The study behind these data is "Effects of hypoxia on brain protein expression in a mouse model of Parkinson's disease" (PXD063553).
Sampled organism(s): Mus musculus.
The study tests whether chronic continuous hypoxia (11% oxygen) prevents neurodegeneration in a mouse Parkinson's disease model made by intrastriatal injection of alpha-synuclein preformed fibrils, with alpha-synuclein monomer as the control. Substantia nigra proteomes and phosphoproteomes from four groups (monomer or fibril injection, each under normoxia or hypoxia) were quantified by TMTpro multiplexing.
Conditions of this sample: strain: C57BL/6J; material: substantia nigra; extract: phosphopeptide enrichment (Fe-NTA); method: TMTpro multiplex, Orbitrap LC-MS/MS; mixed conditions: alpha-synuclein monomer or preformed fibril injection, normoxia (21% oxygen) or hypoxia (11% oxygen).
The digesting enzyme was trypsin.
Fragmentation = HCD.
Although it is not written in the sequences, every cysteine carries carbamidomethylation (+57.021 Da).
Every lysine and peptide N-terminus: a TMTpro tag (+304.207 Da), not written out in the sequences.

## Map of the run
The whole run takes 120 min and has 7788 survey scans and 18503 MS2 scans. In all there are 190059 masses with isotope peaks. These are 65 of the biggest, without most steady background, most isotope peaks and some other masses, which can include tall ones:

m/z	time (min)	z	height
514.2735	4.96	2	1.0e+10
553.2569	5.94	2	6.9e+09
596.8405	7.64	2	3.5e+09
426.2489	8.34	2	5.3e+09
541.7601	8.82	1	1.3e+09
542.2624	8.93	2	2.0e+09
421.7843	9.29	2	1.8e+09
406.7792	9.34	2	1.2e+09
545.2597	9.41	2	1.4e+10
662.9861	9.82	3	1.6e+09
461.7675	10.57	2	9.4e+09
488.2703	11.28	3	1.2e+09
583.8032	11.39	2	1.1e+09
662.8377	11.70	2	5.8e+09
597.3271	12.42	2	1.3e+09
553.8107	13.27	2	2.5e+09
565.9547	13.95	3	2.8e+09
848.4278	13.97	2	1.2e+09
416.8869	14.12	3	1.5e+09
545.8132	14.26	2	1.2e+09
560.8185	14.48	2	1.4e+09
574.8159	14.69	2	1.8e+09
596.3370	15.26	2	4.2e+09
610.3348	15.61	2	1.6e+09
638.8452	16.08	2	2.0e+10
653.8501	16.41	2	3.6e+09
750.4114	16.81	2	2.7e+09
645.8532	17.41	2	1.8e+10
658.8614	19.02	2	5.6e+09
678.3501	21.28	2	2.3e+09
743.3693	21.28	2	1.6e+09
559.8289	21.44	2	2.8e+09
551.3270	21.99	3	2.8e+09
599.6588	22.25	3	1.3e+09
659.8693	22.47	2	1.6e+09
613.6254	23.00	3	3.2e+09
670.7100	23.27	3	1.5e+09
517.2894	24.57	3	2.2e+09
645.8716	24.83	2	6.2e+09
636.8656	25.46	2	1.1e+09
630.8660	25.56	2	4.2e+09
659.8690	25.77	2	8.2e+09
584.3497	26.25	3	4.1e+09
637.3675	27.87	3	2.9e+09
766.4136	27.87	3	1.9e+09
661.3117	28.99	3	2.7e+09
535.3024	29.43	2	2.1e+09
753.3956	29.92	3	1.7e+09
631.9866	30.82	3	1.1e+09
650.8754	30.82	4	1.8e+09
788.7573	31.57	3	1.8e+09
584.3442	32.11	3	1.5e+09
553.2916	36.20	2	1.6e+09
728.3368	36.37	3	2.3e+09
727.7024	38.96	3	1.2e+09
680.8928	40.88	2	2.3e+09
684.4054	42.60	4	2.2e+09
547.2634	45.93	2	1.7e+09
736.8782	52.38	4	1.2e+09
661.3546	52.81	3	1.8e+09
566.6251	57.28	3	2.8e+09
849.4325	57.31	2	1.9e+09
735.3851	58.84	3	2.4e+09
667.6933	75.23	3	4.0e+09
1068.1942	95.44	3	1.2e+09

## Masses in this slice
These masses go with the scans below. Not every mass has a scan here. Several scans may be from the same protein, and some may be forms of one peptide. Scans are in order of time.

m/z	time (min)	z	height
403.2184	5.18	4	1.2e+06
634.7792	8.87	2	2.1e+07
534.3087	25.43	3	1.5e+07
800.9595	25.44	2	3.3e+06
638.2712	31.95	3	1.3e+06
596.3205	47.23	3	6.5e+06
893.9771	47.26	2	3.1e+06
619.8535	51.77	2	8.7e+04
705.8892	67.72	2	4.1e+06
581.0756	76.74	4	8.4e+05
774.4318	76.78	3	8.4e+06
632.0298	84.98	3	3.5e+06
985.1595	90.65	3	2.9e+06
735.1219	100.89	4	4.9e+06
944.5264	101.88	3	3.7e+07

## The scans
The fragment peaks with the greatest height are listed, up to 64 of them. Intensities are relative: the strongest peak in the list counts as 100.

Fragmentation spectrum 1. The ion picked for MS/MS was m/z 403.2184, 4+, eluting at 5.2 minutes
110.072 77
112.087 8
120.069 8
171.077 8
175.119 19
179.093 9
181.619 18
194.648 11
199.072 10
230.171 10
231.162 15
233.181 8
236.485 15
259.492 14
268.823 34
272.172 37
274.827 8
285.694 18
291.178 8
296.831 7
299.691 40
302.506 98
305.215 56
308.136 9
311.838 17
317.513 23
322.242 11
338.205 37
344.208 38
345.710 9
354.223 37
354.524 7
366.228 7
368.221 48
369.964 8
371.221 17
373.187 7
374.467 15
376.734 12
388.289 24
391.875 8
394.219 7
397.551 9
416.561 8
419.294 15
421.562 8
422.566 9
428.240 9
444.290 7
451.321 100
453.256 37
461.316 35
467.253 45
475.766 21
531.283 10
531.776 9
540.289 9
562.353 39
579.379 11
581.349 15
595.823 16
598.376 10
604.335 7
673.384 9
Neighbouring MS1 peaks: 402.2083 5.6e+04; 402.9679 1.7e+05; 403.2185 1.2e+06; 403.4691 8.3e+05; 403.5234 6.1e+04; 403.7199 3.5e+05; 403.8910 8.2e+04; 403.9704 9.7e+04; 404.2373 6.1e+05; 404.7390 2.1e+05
Plausible peptides:
* RHHS[+79.9663]EQK (0.70)
Protein: Centrosomal protein of 170 kDa (Cep170, Q6A065), if the peptide is right
Ions assigned: y(1) = 451.32, y(2) = 579.38, b(1) = 461.32, b(1)++ = 231.16, b(2) = 598.38, b(2)++ = 299.69, b(3)++ = 368.22, y(2)-NH3 = 562.35, y(3)-H2O++ = 345.71, b(2)-NH3 = 581.35, b(2)-NH3++ = 291.18, b(5)-H3PO4++ = 467.25, b(6)-H3PO4++ = 531.28, imm H = 110.07, imm R-NH3 = 112.09, whole tag = 305.22

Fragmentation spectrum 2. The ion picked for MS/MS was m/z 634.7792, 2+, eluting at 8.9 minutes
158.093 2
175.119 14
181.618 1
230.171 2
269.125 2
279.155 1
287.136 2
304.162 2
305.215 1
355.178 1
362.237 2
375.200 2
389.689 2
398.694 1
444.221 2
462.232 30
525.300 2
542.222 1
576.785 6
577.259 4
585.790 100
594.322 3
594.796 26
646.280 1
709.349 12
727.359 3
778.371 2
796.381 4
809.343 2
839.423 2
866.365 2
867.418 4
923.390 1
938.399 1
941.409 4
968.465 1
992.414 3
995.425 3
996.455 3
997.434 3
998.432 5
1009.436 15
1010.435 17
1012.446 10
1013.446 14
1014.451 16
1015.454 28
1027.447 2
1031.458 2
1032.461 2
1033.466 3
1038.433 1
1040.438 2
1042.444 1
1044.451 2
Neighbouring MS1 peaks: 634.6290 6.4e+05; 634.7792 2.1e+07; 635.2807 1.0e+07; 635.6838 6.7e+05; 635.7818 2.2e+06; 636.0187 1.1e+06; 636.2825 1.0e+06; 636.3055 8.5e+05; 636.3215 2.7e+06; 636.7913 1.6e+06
Plausible peptides:
* GYS[+79.9663]DSAER (0.99)
Protein: 3',5'-cyclic-AMP phosphodiesterase 4A (Pde4a, O89084)
Ions assigned: y(1) = 175.12, y(2) = 304.16, y(3) = 375.20, y(4) = 462.23, y(5) = 577.26, b(1) = 362.24, b(2) = 525.30, y(1)-NH3 = 158.09, y(2)-NH3 = 287.14, y(4)-H2O = 444.22, y(6)-H3PO4 = 646.28, y(7)-H3PO4 = 809.34, b(3)-H3PO4 = 594.32, b(4)-H3PO4 = 709.35, b(5)-H3PO4 = 796.38, b(6)-H3PO4 = 867.42, b(7)-H3PO4 = 996.46, precursor-H3PO4++ = 585.79, whole tag = 305.22

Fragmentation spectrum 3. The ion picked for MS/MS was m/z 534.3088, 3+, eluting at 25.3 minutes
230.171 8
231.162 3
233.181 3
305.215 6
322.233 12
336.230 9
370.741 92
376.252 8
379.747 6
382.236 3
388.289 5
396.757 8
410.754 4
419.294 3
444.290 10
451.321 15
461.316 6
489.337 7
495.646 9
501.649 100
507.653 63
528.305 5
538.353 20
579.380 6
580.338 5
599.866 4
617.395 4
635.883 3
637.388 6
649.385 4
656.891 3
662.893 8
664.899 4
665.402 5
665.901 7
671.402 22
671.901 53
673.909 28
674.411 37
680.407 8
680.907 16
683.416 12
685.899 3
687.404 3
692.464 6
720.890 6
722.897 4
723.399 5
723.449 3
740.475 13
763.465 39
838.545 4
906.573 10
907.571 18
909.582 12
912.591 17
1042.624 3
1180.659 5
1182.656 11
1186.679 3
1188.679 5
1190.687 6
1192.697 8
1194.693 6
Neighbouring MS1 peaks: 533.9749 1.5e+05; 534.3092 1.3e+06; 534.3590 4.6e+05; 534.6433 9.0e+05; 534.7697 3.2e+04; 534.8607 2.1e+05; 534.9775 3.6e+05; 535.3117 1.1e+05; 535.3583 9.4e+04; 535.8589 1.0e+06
Plausible peptides:
* RPLS[+79.9663]PQSK (0.99)
Protein: Zinc finger CCCH domain-containing protein 18 (Zc3h18, Q0P678)
Ions assigned: y(1) = 451.32, y(2) = 538.35, y(4) = 763.47, y(4)++ = 382.24, b(1) = 461.32, b(1)++ = 231.16, b(3)++ = 336.23, y(3)-NH3 = 649.39, y(7)-H3PO4 = 1042.62, b(4)-H3PO4 = 740.48, b(4)-H3PO4++ = 370.74, precursor-H3PO4+++ = 501.65, precursor-H2O+++ = 528.31, whole tag = 305.22

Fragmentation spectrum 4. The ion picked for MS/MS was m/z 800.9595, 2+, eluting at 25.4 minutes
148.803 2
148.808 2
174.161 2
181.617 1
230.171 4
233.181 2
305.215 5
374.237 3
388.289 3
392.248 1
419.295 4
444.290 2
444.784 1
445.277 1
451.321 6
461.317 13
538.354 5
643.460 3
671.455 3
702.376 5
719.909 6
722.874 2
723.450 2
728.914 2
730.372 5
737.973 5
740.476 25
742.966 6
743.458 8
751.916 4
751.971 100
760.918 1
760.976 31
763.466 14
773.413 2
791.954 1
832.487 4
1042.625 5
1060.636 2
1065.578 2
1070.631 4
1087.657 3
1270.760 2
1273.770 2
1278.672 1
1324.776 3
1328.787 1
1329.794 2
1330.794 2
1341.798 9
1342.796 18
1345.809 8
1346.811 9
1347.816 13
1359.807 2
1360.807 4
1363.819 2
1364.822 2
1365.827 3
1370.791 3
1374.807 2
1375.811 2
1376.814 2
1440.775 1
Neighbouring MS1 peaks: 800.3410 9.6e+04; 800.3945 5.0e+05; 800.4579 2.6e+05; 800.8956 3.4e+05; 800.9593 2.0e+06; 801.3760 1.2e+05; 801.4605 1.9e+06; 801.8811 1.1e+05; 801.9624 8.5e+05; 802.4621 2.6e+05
Same neutral mass as scan 3, in a different charge state and at about the same time. The peaks in common include scan 3's b(1), y(1), y(2) and y(4).
Plausible peptides:
* RPLS[+79.9663]PQSK (0.99)
Protein: Zinc finger CCCH domain-containing protein 18 (Zc3h18, Q0P678)
Ions assigned: y(1) = 451.32, y(2) = 538.35, y(4) = 763.47, b(1) = 461.32, b(3) = 671.46, y(5)-H3PO4 = 832.49, y(7)-H3PO4 = 1042.63, b(4)-H3PO4 = 740.48, a(3) = 643.46, precursor-H3PO4++ = 751.97, precursor-H2O++ = 791.95, whole tag = 305.22

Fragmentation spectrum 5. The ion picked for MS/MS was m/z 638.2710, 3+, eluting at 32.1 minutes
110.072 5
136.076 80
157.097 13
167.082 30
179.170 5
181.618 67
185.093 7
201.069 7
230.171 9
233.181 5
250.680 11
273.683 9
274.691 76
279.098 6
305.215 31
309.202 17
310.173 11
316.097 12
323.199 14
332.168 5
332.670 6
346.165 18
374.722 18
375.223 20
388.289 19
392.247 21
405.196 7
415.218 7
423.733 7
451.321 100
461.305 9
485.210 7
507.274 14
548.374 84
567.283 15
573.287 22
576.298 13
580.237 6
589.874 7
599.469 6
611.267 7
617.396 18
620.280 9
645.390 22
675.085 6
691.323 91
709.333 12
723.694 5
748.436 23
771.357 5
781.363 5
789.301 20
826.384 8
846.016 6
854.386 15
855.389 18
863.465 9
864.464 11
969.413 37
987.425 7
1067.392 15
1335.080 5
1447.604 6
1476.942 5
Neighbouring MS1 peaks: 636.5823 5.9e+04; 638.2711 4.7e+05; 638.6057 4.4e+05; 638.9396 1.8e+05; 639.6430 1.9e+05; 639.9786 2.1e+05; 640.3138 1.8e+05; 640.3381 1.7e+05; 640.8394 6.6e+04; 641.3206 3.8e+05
Plausible peptides:
* SDS[+79.9663]DYDMS[+79.9663]PK (0.99)
Protein: 3',5'-cyclic-AMP phosphodiesterase 4A (Pde4a, O89084)
Ions assigned: y(1) = 451.32, y(2) = 548.37, y(2)++ = 274.69, b(1) = 392.25, b(2) = 507.27, b(4) = 789.30, b(6) = 1067.39, y(3)-H3PO4 = 617.40, y(3)-H3PO4++ = 309.20, y(4)-H3PO4 = 748.44, y(4)-H3PO4++ = 374.72, y(5)-H3PO4 = 863.47, y(7)-H2O++ = 611.27, b(3)-H3PO4 = 576.30, b(4)-H3PO4 = 691.32, b(5)-H3PO4 = 854.39, b(6)-H3PO4 = 969.41, int. DY = 279.10, imm Y = 136.08, whole tag = 305.22

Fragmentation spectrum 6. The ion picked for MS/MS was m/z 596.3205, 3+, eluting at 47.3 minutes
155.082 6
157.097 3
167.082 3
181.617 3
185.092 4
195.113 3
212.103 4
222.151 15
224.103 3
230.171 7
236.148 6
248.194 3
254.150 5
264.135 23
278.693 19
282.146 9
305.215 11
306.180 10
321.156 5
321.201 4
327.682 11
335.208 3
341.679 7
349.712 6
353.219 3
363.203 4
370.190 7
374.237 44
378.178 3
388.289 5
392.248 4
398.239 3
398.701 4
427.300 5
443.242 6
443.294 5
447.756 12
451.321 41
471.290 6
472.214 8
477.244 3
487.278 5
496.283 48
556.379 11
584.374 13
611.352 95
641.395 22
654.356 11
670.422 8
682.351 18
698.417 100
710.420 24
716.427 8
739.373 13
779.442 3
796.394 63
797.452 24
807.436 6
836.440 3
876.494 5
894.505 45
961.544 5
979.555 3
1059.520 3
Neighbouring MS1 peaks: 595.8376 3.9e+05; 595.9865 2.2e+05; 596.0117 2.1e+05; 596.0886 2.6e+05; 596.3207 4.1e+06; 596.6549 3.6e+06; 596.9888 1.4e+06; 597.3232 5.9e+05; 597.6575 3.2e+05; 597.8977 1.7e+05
Plausible peptides:
* S[+79.9663]PLGGPPSVCK (0.99)
Protein: 3',5'-cyclic-AMP phosphodiesterase 4A (Pde4a, O89084)
Ions assigned: y(1) = 451.32, y(2) = 611.35, y(2)++ = 306.18, y(3) = 710.42, y(4) = 797.45, y(5) = 894.51, y(5)++ = 447.76, y(6)++ = 496.28, b(1) = 472.21, b(3) = 682.35, b(4) = 739.37, b(5) = 796.39, y(4)-H2O = 779.44, y(5)-H2O = 876.49, y(6)-H2O++ = 487.28, b(2)-H3PO4 = 471.29, b(3)-H3PO4 = 584.37, b(4)-H3PO4 = 641.40, b(5)-H3PO4 = 698.42, b(8)-H3PO4 = 979.56, b(8)-H2O = 1059.52, a(3) = 654.36, int. GP = 155.08, int. PS-CO = 157.10, int. PS-H2O = 167.08, int. PS = 185.09, int. PP = 195.11, int. GGP = 212.10, int. PPS-H2O = 264.14, int. PPS = 282.15, whole tag = 305.22

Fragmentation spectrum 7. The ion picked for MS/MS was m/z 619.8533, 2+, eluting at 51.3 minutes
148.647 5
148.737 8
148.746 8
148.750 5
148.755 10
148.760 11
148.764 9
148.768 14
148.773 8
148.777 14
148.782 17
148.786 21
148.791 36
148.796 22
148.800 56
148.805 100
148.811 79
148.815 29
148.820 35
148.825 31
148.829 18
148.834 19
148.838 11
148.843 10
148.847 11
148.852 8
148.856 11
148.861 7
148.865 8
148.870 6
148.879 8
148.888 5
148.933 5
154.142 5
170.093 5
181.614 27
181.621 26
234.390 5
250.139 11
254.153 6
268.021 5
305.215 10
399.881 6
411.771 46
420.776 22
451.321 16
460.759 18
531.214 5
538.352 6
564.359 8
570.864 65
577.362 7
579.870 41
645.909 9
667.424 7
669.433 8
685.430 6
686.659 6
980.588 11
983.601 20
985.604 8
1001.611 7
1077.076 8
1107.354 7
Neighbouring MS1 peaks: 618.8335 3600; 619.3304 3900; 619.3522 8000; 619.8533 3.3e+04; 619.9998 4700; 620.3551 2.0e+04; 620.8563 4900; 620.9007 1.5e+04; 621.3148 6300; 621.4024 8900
Plausible peptides: unknown

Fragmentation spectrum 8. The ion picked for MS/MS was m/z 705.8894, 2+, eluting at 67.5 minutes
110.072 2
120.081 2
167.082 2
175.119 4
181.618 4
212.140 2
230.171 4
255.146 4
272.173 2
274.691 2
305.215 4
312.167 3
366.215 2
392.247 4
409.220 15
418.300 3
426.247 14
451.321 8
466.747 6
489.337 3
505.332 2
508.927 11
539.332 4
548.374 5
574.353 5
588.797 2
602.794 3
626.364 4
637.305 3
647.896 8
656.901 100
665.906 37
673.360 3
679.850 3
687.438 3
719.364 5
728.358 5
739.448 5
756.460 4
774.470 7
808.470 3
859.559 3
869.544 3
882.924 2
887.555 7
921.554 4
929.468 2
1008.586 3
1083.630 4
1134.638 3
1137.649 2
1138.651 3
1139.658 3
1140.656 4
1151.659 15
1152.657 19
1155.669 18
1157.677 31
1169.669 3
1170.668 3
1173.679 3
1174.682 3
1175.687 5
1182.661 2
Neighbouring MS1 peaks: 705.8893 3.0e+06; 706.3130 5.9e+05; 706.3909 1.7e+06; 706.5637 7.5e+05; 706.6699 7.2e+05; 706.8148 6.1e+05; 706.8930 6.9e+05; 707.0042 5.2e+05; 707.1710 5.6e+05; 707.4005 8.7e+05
Plausible peptides:
* SLS[+79.9663]LSLPGPR (0.99)
Protein: 3',5'-cyclic-AMP phosphodiesterase 4A (Pde4a, O89084)
Ions assigned: y(1) = 175.12, y(2) = 272.17, y(4) = 426.25, y(5) = 539.33, y(6) = 626.36, y(7) = 739.45, b(1) = 392.25, b(2) = 505.33, y(2)-NH3 = 255.15, y(3)-NH3 = 312.17, y(4)-NH3 = 409.22, y(8)-H3PO4 = 808.47, y(9)-H3PO4 = 921.55, b(3)-H3PO4 = 574.35, b(4)-H3PO4 = 687.44, b(5)-H3PO4 = 774.47, b(6)-H3PO4 = 887.56, precursor-H3PO4++ = 656.90, whole tag = 305.22

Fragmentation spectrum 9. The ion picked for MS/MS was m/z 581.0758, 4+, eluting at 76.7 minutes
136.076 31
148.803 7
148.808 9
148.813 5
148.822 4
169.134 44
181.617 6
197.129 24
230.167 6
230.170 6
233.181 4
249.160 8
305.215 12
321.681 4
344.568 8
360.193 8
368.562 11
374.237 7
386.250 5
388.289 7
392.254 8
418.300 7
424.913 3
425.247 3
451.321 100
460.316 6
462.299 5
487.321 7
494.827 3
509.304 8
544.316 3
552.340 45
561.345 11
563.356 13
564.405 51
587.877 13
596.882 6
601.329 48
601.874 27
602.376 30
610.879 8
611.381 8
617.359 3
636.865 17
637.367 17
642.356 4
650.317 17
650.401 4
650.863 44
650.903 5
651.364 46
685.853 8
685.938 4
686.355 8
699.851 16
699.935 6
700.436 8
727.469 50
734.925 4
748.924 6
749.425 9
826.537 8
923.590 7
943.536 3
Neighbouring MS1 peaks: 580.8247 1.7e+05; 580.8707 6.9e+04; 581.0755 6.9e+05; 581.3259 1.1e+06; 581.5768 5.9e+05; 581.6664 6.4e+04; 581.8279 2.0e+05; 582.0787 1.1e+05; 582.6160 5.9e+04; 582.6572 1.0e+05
Plausible peptides:
* S[+79.9663]IKS[+79.9663]DVPVYLK (0.99)
Protein: Centrosomal protein of 170 kDa (Cep170, Q6A065)
Ions assigned: y(1) = 451.32, y(2) = 564.41, y(3) = 727.47, y(4) = 826.54, y(5) = 923.59, y(5)++ = 462.30, y(10)+++ = 617.36, b(3)++ = 509.30, b(5)++ = 650.32, b(6)++ = 699.85, b(2)-H3PO4 = 487.32, b(3)-H3PO4++ = 460.32, b(5)-H3PO4++ = 601.33, b(6)-H3PO4++ = 650.86, b(8)-H3PO4++ = 748.92, int. VP-CO = 169.13, int. VP = 197.13, int. PVY = 360.19, imm Y = 136.08, whole tag = 305.22, b(6)-H3PO4++ M+1 = 651.36, b(8)-H3PO4++ M+1 = 749.43

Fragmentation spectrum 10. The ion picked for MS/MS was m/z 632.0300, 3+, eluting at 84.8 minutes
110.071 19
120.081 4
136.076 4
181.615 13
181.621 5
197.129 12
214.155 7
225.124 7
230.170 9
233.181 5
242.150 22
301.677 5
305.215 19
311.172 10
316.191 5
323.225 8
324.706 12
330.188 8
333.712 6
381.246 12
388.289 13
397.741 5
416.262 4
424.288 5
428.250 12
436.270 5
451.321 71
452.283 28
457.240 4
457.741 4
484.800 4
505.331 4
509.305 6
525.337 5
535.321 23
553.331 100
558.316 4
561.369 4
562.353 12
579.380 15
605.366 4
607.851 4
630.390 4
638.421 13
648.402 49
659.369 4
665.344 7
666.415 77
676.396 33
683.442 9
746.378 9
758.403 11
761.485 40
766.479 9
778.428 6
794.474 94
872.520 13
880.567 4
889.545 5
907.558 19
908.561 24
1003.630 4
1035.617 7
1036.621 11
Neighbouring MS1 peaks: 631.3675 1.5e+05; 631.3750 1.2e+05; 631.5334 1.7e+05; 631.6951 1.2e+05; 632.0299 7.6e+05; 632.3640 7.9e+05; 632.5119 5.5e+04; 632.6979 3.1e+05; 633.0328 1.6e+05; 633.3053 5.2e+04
Plausible peptides:
* FTIQLQLS[+79.9663]QK (0.99)
Protein: Centrosomal protein of 170 kDa (Cep170, Q6A065)
Ions assigned: y(1) = 451.32, y(2) = 579.38, y(3) = 746.38, b(1) = 452.28, b(2) = 553.33, b(3) = 666.42, b(4) = 794.47, b(5) = 907.56, b(6) = 1035.62, y(2)-H2O = 561.37, y(2)-NH3 = 562.35, y(3)-H3PO4++ = 324.71, y(4)-H3PO4 = 761.49, y(4)-H3PO4++ = 381.25, b(2)-H2O = 535.32, b(3)-H2O = 648.40, b(5)-H2O = 889.55, a(1) = 424.29, a(2) = 525.34, a(3) = 638.42, a(4) = 766.48, int. IQ-CO = 214.16, int. IQ = 242.15, imm F = 120.08, whole tag = 305.22

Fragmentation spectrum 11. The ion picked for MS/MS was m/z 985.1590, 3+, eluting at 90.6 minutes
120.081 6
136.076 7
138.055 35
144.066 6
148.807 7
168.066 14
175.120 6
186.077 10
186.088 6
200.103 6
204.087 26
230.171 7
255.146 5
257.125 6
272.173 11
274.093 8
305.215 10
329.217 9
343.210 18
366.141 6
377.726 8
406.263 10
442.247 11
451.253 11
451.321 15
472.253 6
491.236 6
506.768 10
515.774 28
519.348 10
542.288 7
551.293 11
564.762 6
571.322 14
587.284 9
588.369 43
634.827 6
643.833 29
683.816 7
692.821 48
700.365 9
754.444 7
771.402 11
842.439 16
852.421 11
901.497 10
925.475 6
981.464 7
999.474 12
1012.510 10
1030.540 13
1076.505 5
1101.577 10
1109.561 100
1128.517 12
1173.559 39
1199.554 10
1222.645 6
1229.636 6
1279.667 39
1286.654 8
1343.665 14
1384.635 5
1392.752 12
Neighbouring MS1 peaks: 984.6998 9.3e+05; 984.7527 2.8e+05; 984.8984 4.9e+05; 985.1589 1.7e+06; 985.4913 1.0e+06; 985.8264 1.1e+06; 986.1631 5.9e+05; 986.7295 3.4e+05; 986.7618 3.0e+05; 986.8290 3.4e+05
Plausible peptides:
* TLS[+79.9663]PSEEAQGLLGLPSM[+15.9949]AAEVEAPR (0.99)
Protein: 3',5'-cyclic-AMP phosphodiesterase 4A (Pde4a, O89084)
Ions assigned: y(1) = 175.12, y(2) = 272.17, y(3) = 343.21, y(4) = 472.25, y(5) = 571.32, y(6) = 700.37, y(7) = 771.40, y(8) = 842.44, y(10) = 1076.51, y(11) = 1173.56, y(11)++ = 587.28, y(12) = 1286.65, y(13) = 1343.67, b(1) = 406.26, b(2) = 519.35, b(6) = 999.47, b(7) = 1128.52, b(8) = 1199.55, b(10) = 1384.64, y(2)-NH3 = 255.15, y(9)-CH4SO = 925.48, y(10)-CH4SO = 1012.51, y(11)-CH4SO = 1109.56, y(12)-CH4SO = 1222.65, y(12)-H2O++ = 634.83, y(13)-CH4SO = 1279.67, y(14)-CH4SO = 1392.75, b(3)-H3PO4 = 588.37, b(5)-H2O = 852.42, b(6)-H3PO4 = 901.50, b(6)-H2O = 981.46, b(7)-H3PO4 = 1030.54, b(8)-H3PO4 = 1101.58, b(9)-H3PO4 = 1229.64, int. QG = 186.09, int. AQ = 200.10, int. AQG = 257.13, whole tag = 305.22

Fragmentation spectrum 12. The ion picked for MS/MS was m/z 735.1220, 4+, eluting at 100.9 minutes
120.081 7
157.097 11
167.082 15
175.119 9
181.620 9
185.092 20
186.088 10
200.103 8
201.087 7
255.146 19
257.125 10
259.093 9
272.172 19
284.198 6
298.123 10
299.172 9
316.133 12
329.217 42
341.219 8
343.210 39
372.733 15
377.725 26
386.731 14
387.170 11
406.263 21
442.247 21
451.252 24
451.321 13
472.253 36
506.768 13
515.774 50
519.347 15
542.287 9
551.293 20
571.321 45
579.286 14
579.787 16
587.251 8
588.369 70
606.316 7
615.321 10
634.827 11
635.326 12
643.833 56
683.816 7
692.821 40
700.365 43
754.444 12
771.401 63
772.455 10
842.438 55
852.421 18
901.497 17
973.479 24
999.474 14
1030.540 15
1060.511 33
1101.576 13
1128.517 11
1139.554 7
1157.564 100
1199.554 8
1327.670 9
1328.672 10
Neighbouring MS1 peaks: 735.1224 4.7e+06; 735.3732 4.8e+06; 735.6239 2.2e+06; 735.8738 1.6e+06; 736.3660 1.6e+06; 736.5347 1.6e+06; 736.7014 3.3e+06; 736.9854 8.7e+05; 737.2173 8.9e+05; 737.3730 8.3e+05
Compared with scan 11, the neutral mass is about 16.00 Da lighter. The peaks in common include that scan's y(1), y(2), y(3), y(4), y(5), y(6), y(7) and y(8). Moved by the same mass, divided by the ion's charge: that scan's y(10) to 1060.51, y(11) to 1157.56, y(11)++ to 579.29, y(13) to 1327.67.
Plausible peptides:
* TLS[+79.9663]PSEEAQGLLGLPSMAAEVEAPR (0.99)
Protein: 3',5'-cyclic-AMP phosphodiesterase 4A (Pde4a, O89084)
Ions assigned: y(1) = 175.12, y(2) = 272.17, y(3) = 343.21, y(4) = 472.25, y(5) = 571.32, y(6) = 700.37, y(7) = 771.40, y(8) = 842.44, y(9) = 973.48, y(10) = 1060.51, y(11) = 1157.56, y(11)++ = 579.29, y(13) = 1327.67, b(1) = 406.26, b(2) = 519.35, b(6) = 999.47, b(7) = 1128.52, b(8) = 1199.55, y(2)-NH3 = 255.15, y(11)-H2O = 1139.55, b(3)-H3PO4 = 588.37, b(5)-H3PO4 = 772.46, b(5)-H2O = 852.42, b(6)-H3PO4 = 901.50, b(7)-H3PO4 = 1030.54, b(8)-H3PO4 = 1101.58, int. PS-CO = 157.10, int. PS-H2O = 167.08, int. PS = 185.09, int. QG = 186.09, int. AQ = 200.10, int. EA = 201.09, int. AQG = 257.13, int. EE = 259.09, int. GLL = 284.20, int. PSM-H2O = 298.12, int. QGL = 299.17, int. PSM = 316.13, int. GLLG = 341.22, int. PSMA = 387.17, int. PSMAAE = 587.25, y(11)++ M+1 = 579.79, y(13) M+1 = 1328.67

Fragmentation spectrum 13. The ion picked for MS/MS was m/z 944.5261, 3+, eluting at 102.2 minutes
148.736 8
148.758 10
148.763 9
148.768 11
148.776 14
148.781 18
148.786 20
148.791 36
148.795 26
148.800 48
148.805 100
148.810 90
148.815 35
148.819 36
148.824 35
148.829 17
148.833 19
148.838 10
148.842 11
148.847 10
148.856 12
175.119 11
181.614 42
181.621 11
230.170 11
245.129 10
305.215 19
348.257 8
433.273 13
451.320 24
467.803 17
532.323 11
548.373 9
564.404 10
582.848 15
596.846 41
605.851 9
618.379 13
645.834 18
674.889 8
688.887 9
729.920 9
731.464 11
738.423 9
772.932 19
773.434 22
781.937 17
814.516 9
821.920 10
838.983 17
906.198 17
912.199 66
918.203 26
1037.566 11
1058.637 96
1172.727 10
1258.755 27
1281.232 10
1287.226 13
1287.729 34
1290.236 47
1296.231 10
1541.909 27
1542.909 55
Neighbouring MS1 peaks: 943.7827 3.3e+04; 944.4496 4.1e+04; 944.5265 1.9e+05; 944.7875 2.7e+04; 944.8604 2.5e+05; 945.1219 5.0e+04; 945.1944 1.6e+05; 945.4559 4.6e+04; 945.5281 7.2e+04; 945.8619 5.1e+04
Plausible peptides:
* QKS[+79.9663]EEPSVSLPFLQTALLR (0.99)
Protein: Centrosomal protein of 170 kDa (Cep170, Q6A065)
Ions assigned: y(1) = 175.12, y(7) = 814.52, y(9) = 1058.64, y(11) = 1258.76, y(14) = 1541.91, b(1) = 433.27, b(5)++ = 645.83, b(3)-H3PO4++ = 467.80, b(4)-H3PO4++ = 532.32, b(5)-H3PO4++ = 596.85, b(7)-H3PO4++ = 688.89, b(8)-H3PO4++ = 738.42, b(9)-H3PO4++ = 781.94, b(9)-H2O++ = 821.92, whole tag = 305.22

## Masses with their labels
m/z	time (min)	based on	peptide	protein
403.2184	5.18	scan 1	RHHS[+79.9663]EQK (uncertain)	Cep170, if the peptide is right
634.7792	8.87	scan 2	GYS[+79.9663]DSAER	Pde4a
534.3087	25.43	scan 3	RPLS[+79.9663]PQSK	Zc3h18
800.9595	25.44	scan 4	RPLS[+79.9663]PQSK	Zc3h18
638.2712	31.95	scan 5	SDS[+79.9663]DYDMS[+79.9663]PK	Pde4a
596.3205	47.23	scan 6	S[+79.9663]PLGGPPSVCK	Pde4a
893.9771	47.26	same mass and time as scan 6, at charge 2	S[+79.9663]PLGGPPSVCK	Pde4a
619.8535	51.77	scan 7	unassigned	-
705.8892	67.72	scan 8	SLS[+79.9663]LSLPGPR	Pde4a
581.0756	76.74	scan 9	S[+79.9663]IKS[+79.9663]DVPVYLK	Cep170
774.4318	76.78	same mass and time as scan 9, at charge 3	S[+79.9663]IKS[+79.9663]DVPVYLK	Cep170
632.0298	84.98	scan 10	FTIQLQLS[+79.9663]QK	Cep170
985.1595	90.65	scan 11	TLS[+79.9663]PSEEAQGLLGLPSM[+15.9949]AAEVEAPR	Pde4a
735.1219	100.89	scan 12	TLS[+79.9663]PSEEAQGLLGLPSMAAEVEAPR	Pde4a
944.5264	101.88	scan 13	QKS[+79.9663]EEPSVSLPFLQTALLR	Cep170

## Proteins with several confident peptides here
- Scans 2, 5, 6, 8, 11 and 12: 5 peptides of 3',5'-cyclic-AMP phosphodiesterase 4A (Pde4a, O89084). These scans cover residues 11-20, 47-54, 145-154, 204-214 and 784-808 of its 844 residues.
- Scans 9, 10 and 13: 3 peptides of Centrosomal protein of 170 kDa (Cep170, Q6A065). These scans cover residues 115-124, 355-365 and 441-459 of its 1588 residues. Scan 1 may belong here too.